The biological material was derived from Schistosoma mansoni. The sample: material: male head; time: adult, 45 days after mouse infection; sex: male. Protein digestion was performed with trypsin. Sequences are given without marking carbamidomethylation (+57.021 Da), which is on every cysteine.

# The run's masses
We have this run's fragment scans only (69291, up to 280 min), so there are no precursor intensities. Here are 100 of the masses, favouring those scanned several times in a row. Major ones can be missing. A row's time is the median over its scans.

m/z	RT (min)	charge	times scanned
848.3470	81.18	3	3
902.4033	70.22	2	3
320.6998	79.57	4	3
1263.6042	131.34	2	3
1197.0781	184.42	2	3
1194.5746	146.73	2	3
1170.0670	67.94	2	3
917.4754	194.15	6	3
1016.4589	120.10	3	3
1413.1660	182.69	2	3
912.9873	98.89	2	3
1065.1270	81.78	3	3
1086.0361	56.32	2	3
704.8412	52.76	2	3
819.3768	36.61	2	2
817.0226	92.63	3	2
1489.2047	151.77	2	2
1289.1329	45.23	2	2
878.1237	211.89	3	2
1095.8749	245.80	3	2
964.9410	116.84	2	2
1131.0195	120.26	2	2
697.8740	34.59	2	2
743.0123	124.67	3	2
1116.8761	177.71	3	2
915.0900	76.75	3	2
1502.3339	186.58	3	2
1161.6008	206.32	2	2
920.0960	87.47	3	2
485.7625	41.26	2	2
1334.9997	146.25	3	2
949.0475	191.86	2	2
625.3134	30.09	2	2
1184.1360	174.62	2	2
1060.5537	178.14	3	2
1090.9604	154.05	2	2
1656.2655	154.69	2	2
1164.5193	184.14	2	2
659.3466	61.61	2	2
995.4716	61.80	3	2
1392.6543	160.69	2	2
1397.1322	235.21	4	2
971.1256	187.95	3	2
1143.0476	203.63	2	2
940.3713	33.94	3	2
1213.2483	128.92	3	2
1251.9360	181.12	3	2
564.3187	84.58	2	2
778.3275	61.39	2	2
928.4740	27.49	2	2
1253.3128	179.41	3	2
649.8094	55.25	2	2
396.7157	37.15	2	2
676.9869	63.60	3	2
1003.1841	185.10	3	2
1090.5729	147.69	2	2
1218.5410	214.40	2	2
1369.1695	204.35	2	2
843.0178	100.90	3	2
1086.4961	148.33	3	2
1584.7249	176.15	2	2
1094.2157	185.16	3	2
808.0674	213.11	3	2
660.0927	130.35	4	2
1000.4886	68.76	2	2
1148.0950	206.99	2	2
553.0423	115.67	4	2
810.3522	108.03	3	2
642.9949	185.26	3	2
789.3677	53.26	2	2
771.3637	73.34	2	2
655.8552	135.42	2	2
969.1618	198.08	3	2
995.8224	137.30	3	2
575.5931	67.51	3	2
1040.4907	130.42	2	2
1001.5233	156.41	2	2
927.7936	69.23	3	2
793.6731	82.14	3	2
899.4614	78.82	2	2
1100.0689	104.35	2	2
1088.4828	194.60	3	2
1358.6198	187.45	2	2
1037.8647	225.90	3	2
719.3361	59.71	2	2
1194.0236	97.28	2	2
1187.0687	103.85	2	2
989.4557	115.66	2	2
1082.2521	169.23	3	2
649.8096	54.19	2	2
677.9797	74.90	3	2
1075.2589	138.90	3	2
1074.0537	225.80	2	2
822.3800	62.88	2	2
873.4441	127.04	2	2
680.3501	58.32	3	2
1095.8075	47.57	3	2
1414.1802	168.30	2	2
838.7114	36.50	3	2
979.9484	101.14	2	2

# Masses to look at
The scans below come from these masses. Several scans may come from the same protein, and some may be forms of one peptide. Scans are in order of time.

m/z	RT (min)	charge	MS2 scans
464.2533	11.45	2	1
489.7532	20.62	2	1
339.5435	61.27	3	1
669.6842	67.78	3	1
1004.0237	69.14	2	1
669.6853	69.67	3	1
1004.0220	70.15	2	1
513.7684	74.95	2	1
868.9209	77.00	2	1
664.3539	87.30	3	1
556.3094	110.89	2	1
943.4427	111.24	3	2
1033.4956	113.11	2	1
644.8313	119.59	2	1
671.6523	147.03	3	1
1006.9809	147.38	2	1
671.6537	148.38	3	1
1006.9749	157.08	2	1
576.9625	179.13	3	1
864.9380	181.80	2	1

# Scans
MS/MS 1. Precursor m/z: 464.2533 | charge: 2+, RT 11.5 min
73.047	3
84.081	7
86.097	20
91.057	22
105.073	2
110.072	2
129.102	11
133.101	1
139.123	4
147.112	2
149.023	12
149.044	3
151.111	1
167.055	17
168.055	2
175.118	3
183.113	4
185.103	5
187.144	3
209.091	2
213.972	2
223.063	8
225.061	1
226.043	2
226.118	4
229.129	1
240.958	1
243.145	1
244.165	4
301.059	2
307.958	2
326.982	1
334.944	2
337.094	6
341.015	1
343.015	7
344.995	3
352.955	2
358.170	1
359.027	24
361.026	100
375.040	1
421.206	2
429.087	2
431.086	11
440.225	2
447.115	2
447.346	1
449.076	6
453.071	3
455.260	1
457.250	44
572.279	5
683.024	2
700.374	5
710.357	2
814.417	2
Labelled peaks:
175.12 → y1
457.25 → y4
229.13 → y4++
572.28 → y5
700.37 → y6
814.42 → y7
440.23 → y4-NH3
358.17 → internal NKD
84.08 → imm. K-NH3
86.10 → imm. L/I
Proposed peptide: LNKDPNAR 0.99
Source protein: Phosphate carrier protein, mitochondrial (G4V6T6)

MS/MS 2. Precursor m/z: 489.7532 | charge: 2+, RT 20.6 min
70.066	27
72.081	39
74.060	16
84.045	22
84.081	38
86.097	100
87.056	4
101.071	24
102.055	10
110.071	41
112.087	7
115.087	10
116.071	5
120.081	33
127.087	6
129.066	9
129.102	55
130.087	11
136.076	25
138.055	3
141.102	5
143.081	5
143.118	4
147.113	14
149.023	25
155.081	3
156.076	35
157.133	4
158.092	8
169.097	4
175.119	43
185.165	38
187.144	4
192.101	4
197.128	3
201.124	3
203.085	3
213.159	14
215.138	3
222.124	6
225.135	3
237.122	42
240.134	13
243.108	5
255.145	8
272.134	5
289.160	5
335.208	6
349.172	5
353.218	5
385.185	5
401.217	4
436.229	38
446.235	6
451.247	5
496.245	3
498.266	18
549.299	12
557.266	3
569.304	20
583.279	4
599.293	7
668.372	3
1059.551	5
Labelled peaks:
156.08 → y1
255.15 → y2
240.13 → b2
353.22 → b3
222.12 → b2-H2O
335.21 → b3-H2O
84.05 → a1
72.08 → imm. V
84.08 → imm. K-NH3
86.10 → imm. L/I
87.06 → imm. N
101.07 → imm. Q
102.06 → imm. E
110.07 → imm. H
Proposed peptide: [Gln->pyro-Glu]-QKLENQVH 0.50
Source protein: Phosphate carrier protein, mitochondrial (G4V6T6), if the peptide is right

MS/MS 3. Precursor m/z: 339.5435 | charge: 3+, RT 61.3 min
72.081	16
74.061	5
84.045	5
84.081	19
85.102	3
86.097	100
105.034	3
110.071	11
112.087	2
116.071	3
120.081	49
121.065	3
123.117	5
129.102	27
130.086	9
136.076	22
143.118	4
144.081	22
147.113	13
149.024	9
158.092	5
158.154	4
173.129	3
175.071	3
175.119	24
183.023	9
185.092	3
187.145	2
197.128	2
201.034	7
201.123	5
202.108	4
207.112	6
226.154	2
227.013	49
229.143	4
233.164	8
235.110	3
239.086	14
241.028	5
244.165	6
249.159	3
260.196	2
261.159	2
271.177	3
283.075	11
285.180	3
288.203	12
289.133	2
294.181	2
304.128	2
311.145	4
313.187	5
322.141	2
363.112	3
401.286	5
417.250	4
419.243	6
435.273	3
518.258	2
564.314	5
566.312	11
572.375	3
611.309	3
Labelled peaks:
147.11 → y1
74.06 → y1++
244.17 → y2
572.38 → y5
129.10 → y1-H2O
130.09 → y1-NH3
226.15 → y2-H2O
304.13 → internal SFS-H2O
322.14 → internal SFS
84.08 → imm. K-NH3
86.10 → imm. L/I
120.08 → imm. F
Proposed peptide: LPSFSLKPK 0.70
Source protein: Adducin related protein (A0A3Q0KCL7), if the peptide is right

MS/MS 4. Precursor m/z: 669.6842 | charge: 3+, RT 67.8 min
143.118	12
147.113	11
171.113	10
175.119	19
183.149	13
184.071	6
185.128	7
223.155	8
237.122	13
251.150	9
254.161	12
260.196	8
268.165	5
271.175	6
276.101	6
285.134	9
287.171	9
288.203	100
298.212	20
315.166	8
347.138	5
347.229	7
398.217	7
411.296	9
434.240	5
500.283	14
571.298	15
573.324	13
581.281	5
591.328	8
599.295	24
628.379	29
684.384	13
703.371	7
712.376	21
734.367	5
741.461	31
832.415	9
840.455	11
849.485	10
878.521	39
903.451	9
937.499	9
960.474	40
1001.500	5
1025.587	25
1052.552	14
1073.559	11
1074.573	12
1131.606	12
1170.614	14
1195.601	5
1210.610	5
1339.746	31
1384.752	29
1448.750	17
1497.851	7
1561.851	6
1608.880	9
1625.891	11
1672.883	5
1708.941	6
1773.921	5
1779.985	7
Labelled peaks:
147.11 → y1
260.20 → y2
347.23 → y3
573.32 → y5
1001.50 → y9
1195.60 → y11
1448.75 → y13
1561.85 → y14
171.11 → b2
937.50 → y9-CH4SO
1131.61 → y11-CH4SO
1384.75 → y13-CH4SO
1625.89 → y15-CH4SO
1672.88 → y15-NH3
398.22 → b7-NH3++
143.12 → a2
Proposed peptide: VAM[Oxidation]QLPRPPPPSM[Oxidation]PESLK 0.90
Source protein: Phosphate carrier protein, mitochondrial (G4V6T6)

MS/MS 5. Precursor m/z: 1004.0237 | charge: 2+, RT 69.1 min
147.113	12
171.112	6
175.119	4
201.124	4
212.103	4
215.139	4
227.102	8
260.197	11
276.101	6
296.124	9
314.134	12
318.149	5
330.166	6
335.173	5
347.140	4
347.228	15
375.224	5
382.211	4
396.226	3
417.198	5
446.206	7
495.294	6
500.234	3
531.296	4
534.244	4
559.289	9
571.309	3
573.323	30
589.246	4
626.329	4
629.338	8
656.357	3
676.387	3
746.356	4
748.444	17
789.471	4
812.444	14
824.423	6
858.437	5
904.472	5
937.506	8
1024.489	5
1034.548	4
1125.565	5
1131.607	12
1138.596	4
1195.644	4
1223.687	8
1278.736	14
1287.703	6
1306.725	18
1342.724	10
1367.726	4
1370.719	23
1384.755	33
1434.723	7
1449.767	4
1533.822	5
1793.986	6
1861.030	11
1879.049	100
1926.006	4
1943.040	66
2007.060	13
Same neutral mass as scan 4, in a different charge state. Shared peaks include scan 4's b2, y1, y2, y3 and y5.
Labelled peaks:
147.11 → y1
260.20 → y2
347.23 → y3
573.32 → y5
171.11 → b2
318.15 → b3
446.21 → b4
559.29 → b5
812.44 → b7
1434.72 → b13
656.36 → y6-CH4SO
1034.55 → y10-CH4SO
1131.61 → y11-CH4SO
1287.70 → y12-CH4SO
1384.76 → y13-CH4SO
382.21 → b4-CH4SO
495.29 → b5-CH4SO
748.44 → b7-CH4SO
1223.69 → b12-CH4SO
1370.72 → b13-CH4SO
531.30 → a5
Proposed peptide: VAM[Oxidation]QLPRPPPPSM[Oxidation]PESLK 0.99
Source protein: Phosphate carrier protein, mitochondrial (G4V6T6)

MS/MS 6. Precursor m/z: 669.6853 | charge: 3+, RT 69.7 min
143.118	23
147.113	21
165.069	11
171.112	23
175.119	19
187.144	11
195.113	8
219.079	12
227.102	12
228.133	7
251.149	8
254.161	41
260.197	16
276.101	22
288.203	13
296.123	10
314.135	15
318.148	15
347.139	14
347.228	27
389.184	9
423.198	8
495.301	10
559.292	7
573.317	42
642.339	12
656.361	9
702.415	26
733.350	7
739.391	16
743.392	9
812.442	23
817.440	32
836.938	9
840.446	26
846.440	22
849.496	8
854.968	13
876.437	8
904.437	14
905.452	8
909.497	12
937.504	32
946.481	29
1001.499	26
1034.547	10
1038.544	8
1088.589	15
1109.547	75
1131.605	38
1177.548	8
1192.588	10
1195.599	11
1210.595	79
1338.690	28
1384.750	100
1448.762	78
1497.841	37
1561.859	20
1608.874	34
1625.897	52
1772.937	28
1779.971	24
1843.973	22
Same neutral mass as scan 5, at another charge. Recurring here: that scan's b2, b3, b5, b7, y1, y2, y3 and y5.
Labelled peaks:
147.11 → y1
260.20 → y2
347.23 → y3
573.32 → y5
904.44 → y8
1001.50 → y9
1195.60 → y11
1448.76 → y13
1561.86 → y14
171.11 → b2
318.15 → b3
559.29 → b5
812.44 → b7
909.50 → b8
656.36 → y6-CH4SO
743.39 → y7-CH4SO
840.45 → y8-CH4SO
937.50 → y9-CH4SO
1034.55 → y10-CH4SO
1131.61 → y11-CH4SO
1384.75 → y13-CH4SO
1497.84 → y14-CH4SO
1625.90 → y15-CH4SO
836.94 → y15-NH3++
1772.94 → y16-CH4SO
1843.97 → y17-CH4SO
143.12 → a2
296.12 → internal PES-H2O
314.14 → internal PES
347.14 → internal AM[Oxidation]Q
389.18 → internal M[Oxidation]QL
495.30 → internal QLPR
Proposed peptide: VAM[Oxidation]QLPRPPPPSM[Oxidation]PESLK 0.99
Source protein: Phosphate carrier protein, mitochondrial (G4V6T6)

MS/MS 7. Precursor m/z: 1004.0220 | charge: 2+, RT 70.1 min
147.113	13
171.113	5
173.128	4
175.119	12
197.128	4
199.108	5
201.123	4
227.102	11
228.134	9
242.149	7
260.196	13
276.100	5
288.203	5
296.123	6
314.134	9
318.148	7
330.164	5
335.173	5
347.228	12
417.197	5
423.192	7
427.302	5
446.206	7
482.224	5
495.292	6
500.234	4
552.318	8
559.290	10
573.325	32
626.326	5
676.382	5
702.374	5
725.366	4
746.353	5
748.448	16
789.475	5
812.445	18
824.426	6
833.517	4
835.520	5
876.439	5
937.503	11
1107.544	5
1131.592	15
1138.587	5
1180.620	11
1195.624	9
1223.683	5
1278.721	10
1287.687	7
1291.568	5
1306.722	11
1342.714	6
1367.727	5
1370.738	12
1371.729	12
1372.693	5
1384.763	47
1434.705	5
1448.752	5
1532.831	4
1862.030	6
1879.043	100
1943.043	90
Same neutral mass as scan 4, at another charge, but 2 min later. Recurring here: that scan's b2, y1, y2, y3, y5 and y13.
Labelled peaks:
147.11 → y1
260.20 → y2
347.23 → y3
573.33 → y5
1448.75 → y13
171.11 → b2
318.15 → b3
446.21 → b4
559.29 → b5
812.45 → b7
1287.69 → b12
937.50 → y9-CH4SO
1384.76 → y13-CH4SO
495.29 → b5-CH4SO
748.45 → b7-CH4SO
1223.68 → b12-CH4SO
296.12 → internal PES-H2O
314.13 → internal PES
330.16 → internal ESL
Proposed peptide: VAM[Oxidation]QLPRPPPPSM[Oxidation]PESLK 0.99
Source protein: Phosphate carrier protein, mitochondrial (G4V6T6)

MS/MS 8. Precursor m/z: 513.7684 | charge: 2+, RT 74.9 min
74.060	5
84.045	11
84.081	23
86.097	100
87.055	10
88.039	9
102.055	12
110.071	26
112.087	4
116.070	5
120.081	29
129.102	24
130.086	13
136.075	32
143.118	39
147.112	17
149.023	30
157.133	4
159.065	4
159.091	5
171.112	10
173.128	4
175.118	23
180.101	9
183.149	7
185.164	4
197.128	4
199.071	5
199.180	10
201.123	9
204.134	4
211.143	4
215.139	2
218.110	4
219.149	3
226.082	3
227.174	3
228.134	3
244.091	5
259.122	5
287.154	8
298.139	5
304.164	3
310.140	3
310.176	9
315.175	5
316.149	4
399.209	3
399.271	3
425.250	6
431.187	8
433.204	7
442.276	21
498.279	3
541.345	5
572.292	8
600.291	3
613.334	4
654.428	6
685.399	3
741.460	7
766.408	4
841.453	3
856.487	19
Labelled peaks:
147.11 → y1
310.18 → y2
613.33 → y5
244.09 → b2
129.10 → y1-H2O
130.09 → y1-NH3
766.41 → y7-NH3
226.08 → b2-H2O
87.06 → a1
304.16 → internal VGF
84.05 → imm. E-H2O
84.08 → imm. K-NH3
86.10 → imm. L/I
102.06 → imm. E
120.08 → imm. F
136.08 → imm. Y
Proposed peptide: NEGLVGFYK 0.98
Source protein: Phosphate carrier protein, mitochondrial (G4V6T6)
Further peaks fit a co-eluting peptide: AVDSLVPIGR [z=2] - b2 171.11, y1 175.12, y4 442.28, y5 541.35, y6 654.43, y7 741.46, y8 856.49

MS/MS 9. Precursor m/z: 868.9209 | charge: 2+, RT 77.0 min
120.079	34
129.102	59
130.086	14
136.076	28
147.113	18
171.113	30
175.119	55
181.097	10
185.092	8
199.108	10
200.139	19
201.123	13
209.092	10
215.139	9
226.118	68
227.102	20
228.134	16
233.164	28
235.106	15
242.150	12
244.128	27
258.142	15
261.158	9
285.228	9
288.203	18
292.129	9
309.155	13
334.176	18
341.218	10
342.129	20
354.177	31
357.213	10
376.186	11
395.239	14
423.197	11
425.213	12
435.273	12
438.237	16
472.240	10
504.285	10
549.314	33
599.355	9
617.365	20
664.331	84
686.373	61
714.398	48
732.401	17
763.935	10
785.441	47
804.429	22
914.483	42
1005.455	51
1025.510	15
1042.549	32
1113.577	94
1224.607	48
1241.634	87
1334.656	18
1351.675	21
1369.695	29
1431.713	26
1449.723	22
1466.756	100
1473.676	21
Labelled peaks: none
Proposed peptide: unassigned

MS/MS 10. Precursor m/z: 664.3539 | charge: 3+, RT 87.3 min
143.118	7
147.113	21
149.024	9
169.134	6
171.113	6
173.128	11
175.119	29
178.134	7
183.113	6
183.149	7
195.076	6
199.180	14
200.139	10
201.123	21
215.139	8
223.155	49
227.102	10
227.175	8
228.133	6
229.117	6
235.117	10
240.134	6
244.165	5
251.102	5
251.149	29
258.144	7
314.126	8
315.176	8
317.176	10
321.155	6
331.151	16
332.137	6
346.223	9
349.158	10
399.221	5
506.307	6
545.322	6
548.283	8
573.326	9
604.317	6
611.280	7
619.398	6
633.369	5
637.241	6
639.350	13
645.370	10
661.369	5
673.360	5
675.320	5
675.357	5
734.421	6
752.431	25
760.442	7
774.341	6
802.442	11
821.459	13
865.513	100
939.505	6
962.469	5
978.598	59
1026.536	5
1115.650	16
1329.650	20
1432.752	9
Labelled peaks:
147.11 → y1
573.33 → y5
1432.75 → y13
171.11 → b2
143.12 → a2
Proposed peptide: VAM[Oxidation]QLPRPPPPSMPESLK 0.35; or VAMQLPRPPPPSM[Oxidation]PESLK 0.20
These differ only in where the modification sits.
Source protein: Phosphate carrier protein, mitochondrial (G4V6T6), if the peptide is right
Further peaks fit a co-eluting peptide: NPHIILTSLYR [z=2] - y1 175.12, y5 639.35, y6 752.43, y7 865.51, y8 978.60, y9 1115.65

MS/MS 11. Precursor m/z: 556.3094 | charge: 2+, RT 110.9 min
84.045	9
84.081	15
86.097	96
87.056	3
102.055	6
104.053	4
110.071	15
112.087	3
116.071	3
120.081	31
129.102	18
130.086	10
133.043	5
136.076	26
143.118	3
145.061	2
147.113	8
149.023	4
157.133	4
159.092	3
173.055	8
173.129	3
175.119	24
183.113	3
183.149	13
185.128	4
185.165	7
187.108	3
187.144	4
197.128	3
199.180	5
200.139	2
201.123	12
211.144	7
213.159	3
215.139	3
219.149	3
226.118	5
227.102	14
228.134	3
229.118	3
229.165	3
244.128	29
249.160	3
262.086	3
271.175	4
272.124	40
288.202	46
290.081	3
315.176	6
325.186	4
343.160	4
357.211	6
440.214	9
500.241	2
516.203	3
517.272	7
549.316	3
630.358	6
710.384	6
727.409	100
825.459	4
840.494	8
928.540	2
Labelled peaks:
175.12 → y1
288.20 → y2
517.27 → y4
630.36 → y5
727.41 → y6
840.49 → y7
173.06 → b2
272.12 → b3
271.18 → y2-NH3
500.24 → y4-NH3
710.38 → y6-NH3
145.06 → a2
244.13 → a3
183.15 → internal IP-CO
185.17 → internal VI-CO
200.14 → internal IN-CO
201.12 → internal DL-CO
211.14 → internal IP
213.16 → internal VI
228.13 → internal IN
229.12 → internal DL
325.19 → internal PIN
343.16 → internal IND
440.21 → internal PIND
86.10 → imm. L/I
87.06 → imm. N
112.09 → imm. R-NH3
Proposed peptide: N[Deamidated]GVIPINDLR 0.98
Source protein: Adducin related protein (A0A3Q0KCL7)

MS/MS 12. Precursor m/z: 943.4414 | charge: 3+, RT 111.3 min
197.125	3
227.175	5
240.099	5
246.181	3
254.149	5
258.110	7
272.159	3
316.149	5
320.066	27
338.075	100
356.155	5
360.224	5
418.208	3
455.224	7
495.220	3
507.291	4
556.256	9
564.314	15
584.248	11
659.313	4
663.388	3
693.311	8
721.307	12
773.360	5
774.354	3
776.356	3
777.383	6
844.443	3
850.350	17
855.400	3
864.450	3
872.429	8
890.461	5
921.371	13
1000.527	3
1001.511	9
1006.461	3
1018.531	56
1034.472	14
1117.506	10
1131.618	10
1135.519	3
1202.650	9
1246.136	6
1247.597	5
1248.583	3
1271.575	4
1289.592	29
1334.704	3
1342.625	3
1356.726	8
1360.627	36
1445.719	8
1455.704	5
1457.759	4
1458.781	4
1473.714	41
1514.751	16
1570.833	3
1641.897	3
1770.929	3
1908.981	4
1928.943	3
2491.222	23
Labelled peaks: none
Proposed peptide: unassigned

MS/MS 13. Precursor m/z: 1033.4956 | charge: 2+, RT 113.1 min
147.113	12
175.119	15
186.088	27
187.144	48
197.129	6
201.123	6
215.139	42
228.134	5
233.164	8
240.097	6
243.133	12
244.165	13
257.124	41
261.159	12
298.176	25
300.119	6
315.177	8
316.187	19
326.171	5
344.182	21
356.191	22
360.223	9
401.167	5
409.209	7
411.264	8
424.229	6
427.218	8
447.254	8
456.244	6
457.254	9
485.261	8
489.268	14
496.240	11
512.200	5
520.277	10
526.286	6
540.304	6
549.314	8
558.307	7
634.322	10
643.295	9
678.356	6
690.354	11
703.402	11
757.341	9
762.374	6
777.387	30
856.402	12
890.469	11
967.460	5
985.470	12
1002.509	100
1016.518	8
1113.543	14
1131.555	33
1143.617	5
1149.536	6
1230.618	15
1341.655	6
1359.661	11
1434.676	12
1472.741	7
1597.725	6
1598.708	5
Labelled peaks:
147.11 → y1
520.28 → y4
634.32 → y5
762.37 → y6
1149.54 → y9
1434.68 → y12
1597.73 → y13
186.09 → b2
257.12 → b3
356.19 → b4
967.46 → y17-H2O++
240.10 → b3-NH3
Proposed peptide: NAAVIYDGLYSHQNPFEK 0.90
Source protein: Adducin related protein (A0A3Q0KCL7)

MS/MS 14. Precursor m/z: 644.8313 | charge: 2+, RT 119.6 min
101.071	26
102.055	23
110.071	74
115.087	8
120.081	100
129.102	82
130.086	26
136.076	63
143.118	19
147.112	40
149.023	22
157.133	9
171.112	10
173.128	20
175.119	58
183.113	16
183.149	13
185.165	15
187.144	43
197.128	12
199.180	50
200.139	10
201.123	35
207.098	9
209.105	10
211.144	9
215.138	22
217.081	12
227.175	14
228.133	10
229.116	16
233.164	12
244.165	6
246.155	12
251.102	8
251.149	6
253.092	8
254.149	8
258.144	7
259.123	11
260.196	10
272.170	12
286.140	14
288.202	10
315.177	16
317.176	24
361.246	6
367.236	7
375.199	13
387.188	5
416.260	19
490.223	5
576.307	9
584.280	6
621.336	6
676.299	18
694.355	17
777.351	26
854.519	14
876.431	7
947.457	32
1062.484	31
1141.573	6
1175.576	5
Labelled peaks:
175.12 → y1
246.16 → y2
375.20 → y3
490.22 → y4
676.30 → y5
777.35 → y6
947.46 → y8
1062.48 → y9
1175.58 → y10
227.18 → b2
199.18 → a2
286.14 → internal LDG
387.19 → internal DGLT
102.06 → imm. E
Proposed peptide: LLDGLTWDEAR 0.99
Source protein: Adducin related protein (A0A3Q0KCL7)

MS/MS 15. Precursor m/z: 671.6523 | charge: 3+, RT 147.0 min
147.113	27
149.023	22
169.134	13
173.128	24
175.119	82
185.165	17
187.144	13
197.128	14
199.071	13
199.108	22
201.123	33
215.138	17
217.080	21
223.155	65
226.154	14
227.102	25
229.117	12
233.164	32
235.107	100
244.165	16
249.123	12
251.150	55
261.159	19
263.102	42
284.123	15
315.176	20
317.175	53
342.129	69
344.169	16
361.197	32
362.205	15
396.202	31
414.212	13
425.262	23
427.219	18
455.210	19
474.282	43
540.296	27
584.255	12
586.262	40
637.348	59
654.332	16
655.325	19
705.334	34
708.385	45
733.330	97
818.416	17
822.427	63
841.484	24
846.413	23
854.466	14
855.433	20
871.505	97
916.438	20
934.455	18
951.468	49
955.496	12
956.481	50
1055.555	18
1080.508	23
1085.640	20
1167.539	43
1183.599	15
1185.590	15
Labelled peaks:
175.12 → y1
361.20 → y2
474.28 → y3
637.35 → y4
708.39 → y5
822.43 → y6
951.47 → y7
1080.51 → y8
1167.54 → y9
251.15 → b2
414.21 → b3
586.26 → b5
733.33 → b6
846.41 → b7
344.17 → y2-NH3
396.20 → b3-H2O
223.16 → a2
705.33 → a6
818.42 → a7
173.13 → internal LS-CO
199.07 → internal SE-H2O
201.12 → internal LS
217.08 → internal SE
233.16 → internal FL-CO
235.11 → internal AY
261.16 → internal FL
Proposed peptide: HIYN[Deamidated]GFLSEENAYLWR 0.95
Source protein: Phosphate carrier protein, mitochondrial (G4V6T6)

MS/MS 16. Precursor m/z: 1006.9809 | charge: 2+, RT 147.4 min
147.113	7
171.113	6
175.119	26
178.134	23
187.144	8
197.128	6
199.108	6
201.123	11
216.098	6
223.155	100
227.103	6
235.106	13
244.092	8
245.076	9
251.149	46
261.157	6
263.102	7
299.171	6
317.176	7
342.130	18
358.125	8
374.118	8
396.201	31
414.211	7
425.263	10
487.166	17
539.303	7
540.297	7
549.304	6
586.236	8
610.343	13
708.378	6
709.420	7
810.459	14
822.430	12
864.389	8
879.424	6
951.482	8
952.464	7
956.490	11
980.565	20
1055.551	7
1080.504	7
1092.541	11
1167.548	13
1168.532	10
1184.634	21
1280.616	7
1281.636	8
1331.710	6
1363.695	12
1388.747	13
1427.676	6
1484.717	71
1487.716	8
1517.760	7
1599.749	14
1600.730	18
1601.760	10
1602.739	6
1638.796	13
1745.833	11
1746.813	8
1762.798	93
Same neutral mass as scan 15, in a different charge state and at about the same time. Shared peaks include scan 15's b2, b3, y1, y5, y6, y7, y8 and y9.
Labelled peaks:
175.12 → y1
708.38 → y5
822.43 → y6
951.48 → y7
1080.50 → y8
1167.55 → y9
1280.62 → y10
1427.68 → y11
1484.72 → y12
1599.75 → y13
1762.80 → y14
251.15 → b2
414.21 → b3
396.20 → b3-H2O
223.16 → a2
201.12 → internal LS
216.10 → internal EN-CO
235.11 → internal AY
244.09 → internal EN
261.16 → internal FL
Proposed peptide: HIYN[Deamidated]GFLSEENAYLWR 0.98
Source protein: Phosphate carrier protein, mitochondrial (G4V6T6)

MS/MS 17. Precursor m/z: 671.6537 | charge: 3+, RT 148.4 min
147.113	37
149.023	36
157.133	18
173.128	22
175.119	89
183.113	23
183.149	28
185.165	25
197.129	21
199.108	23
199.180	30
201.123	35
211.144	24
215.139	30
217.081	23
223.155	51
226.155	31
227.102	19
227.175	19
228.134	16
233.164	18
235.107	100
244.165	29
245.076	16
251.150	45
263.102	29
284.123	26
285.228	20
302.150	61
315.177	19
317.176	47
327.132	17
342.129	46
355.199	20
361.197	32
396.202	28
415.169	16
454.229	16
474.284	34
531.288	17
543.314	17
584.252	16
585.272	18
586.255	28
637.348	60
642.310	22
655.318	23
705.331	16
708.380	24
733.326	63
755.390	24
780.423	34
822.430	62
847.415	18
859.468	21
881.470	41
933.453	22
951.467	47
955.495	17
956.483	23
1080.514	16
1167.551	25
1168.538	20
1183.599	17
Same precursor as scan 15. Shared peaks include that scan's y2, y3, y4, y5, y6, y7, y8 and y9.
Labelled peaks:
175.12 → y1
361.20 → y2
474.28 → y3
637.35 → y4
708.38 → y5
822.43 → y6
951.47 → y7
1080.51 → y8
1167.55 → y9
251.15 → b2
586.26 → b5
733.33 → b6
933.45 → b8
396.20 → b3-H2O
223.16 → a2
705.33 → a6
Proposed peptide: HIYN[Deamidated]GFLSEENAYLWR 0.90
Source protein: Phosphate carrier protein, mitochondrial (G4V6T6)

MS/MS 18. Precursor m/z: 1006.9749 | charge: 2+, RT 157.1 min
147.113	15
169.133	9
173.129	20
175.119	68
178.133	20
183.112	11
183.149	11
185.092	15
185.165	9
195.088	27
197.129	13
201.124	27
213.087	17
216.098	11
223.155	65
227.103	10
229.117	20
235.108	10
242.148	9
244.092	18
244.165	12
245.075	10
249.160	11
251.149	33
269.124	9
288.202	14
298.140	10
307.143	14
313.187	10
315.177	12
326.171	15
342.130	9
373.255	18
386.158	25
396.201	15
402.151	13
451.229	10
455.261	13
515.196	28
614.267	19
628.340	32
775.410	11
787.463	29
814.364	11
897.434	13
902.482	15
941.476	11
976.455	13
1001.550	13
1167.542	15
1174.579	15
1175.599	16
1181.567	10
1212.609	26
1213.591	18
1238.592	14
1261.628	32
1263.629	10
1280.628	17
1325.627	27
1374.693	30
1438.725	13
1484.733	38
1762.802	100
Same neutral mass as scan 15, at another charge, but 10 min later. Recurring here: scan 15's b2, y1 and y9.
Labelled peaks:
175.12 → y1
1167.54 → y9
1280.63 → y10
1484.73 → y12
1762.80 → y14
251.15 → b2
396.20 → b3-H2O
223.16 → a2
Proposed peptide: HIYN[Deamidated]GFLSEENAYLWR 0.70
Source protein: Phosphate carrier protein, mitochondrial (G4V6T6), if the peptide is right

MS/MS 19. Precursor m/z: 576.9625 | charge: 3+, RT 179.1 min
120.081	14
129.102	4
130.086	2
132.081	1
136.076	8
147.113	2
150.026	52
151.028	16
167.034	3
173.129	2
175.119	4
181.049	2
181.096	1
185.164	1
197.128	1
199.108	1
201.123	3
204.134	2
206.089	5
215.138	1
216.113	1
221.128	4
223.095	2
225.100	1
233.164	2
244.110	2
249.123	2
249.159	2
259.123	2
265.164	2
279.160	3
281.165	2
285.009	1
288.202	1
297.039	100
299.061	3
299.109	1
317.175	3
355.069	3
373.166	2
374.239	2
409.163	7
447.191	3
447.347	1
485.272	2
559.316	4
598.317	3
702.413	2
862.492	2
Labelled peaks:
147.11 → y1
204.13 → y2
374.24 → y4
702.41 → y7
244.11 → b2
129.10 → y1-H2O
130.09 → y1-NH3
485.27 → y5-NH3
216.11 → a2
120.08 → imm. F
136.08 → imm. Y
Proposed peptide: GWAPTFFGYSLQGLGK 0.90
Source protein: Phosphate carrier protein, mitochondrial (G4V6T6)

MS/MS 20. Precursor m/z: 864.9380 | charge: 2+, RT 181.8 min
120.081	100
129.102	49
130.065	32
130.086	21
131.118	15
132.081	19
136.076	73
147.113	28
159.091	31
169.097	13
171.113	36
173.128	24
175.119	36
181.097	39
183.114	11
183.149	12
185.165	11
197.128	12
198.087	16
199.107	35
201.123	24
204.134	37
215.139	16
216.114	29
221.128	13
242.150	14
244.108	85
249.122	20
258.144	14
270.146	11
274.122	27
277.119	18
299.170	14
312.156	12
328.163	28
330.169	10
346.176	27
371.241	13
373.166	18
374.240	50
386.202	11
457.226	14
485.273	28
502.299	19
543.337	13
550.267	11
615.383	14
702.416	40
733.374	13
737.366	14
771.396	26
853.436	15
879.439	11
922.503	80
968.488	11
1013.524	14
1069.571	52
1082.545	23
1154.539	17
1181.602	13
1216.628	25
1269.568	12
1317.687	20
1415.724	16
Same neutral mass as scan 19, in a different charge state, but 3 min later. Shared peaks include that scan's b2, y1, y2, y4 and y7.
Labelled peaks:
147.11 → y1
204.13 → y2
374.24 → y4
502.30 → y5
615.38 → y6
702.42 → y7
922.50 → y9
1069.57 → y10
1216.63 → y11
1317.69 → y12
244.11 → b2
129.10 → y1-H2O
130.09 → y1-NH3
485.27 → y5-NH3
216.11 → a2
169.10 → internal AP
171.11 → internal GL
173.13 → internal SL-CO
181.10 → internal PT-H2O
183.11 → internal SL-H2O
199.11 → internal PT
201.12 → internal SL
221.13 → internal TF-CO
242.15 → internal LQ
249.12 → internal TF
270.15 → internal APT
299.17 → internal LQG
328.16 → internal PTF-H2O
346.18 → internal PTF
386.20 → internal SLQG
550.27 → internal PTFFG
120.08 → imm. F
136.08 → imm. Y
159.09 → imm. W
Proposed peptide: GWAPTFFGYSLQGLGK 0.99
Source protein: Phosphate carrier protein, mitochondrial (G4V6T6)

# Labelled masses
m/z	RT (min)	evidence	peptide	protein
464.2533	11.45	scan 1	LNKDPNAR	Phosphate carrier protein, mitochondrial (G4V6T6)
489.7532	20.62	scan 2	[Gln->pyro-Glu]-QKLENQVH (uncertain)	Phosphate carrier protein, mitochondrial (G4V6T6), if the peptide is right
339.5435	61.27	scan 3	LPSFSLKPK (uncertain)	Adducin related protein (A0A3Q0KCL7), if the peptide is right
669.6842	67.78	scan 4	VAM[Oxidation]QLPRPPPPSM[Oxidation]PESLK	Phosphate carrier protein, mitochondrial (G4V6T6)
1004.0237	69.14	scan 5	VAM[Oxidation]QLPRPPPPSM[Oxidation]PESLK	Phosphate carrier protein, mitochondrial (G4V6T6)
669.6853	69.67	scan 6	VAM[Oxidation]QLPRPPPPSM[Oxidation]PESLK	Phosphate carrier protein, mitochondrial (G4V6T6)
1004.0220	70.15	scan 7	VAM[Oxidation]QLPRPPPPSM[Oxidation]PESLK	Phosphate carrier protein, mitochondrial (G4V6T6)
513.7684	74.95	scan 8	NEGLVGFYK	Phosphate carrier protein, mitochondrial (G4V6T6)
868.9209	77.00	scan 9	unknown	-
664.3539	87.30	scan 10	VAM[Oxidation]QLPRPPPPSMPESLK (only a guess)	Phosphate carrier protein, mitochondrial (G4V6T6), if the peptide is right
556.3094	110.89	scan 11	N[Deamidated]GVIPINDLR	Adducin related protein (A0A3Q0KCL7)
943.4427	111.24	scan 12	unknown	-
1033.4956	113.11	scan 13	NAAVIYDGLYSHQNPFEK	Adducin related protein (A0A3Q0KCL7)
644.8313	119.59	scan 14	LLDGLTWDEAR	Adducin related protein (A0A3Q0KCL7)
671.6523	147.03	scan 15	HIYN[Deamidated]GFLSEENAYLWR	Phosphate carrier protein, mitochondrial (G4V6T6)
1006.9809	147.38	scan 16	HIYN[Deamidated]GFLSEENAYLWR	Phosphate carrier protein, mitochondrial (G4V6T6)
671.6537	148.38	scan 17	HIYN[Deamidated]GFLSEENAYLWR	Phosphate carrier protein, mitochondrial (G4V6T6)
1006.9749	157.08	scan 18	HIYN[Deamidated]GFLSEENAYLWR (uncertain)	Phosphate carrier protein, mitochondrial (G4V6T6), if the peptide is right
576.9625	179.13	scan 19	GWAPTFFGYSLQGLGK	Phosphate carrier protein, mitochondrial (G4V6T6)
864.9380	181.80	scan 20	GWAPTFFGYSLQGLGK	Phosphate carrier protein, mitochondrial (G4V6T6)

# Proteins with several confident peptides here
- Scans 1, 4, 5, 6, 7, 8, 15, 16, 17, 19 and 20: 5 peptides of Phosphate carrier protein, mitochondrial (G4V6T6). These scans cover residues 72-87, 96-111, 160-168, 241-248 and 288-305 of its 313 residues. Scans 2, 10 and 18 may belong here too.
- Scans 11, 13 and 14: 3 peptides of Adducin related protein (A0A3Q0KCL7). These scans cover residues 116-125, 628-638 and 681-698 of its 848 residues. Scan 3 may belong here too.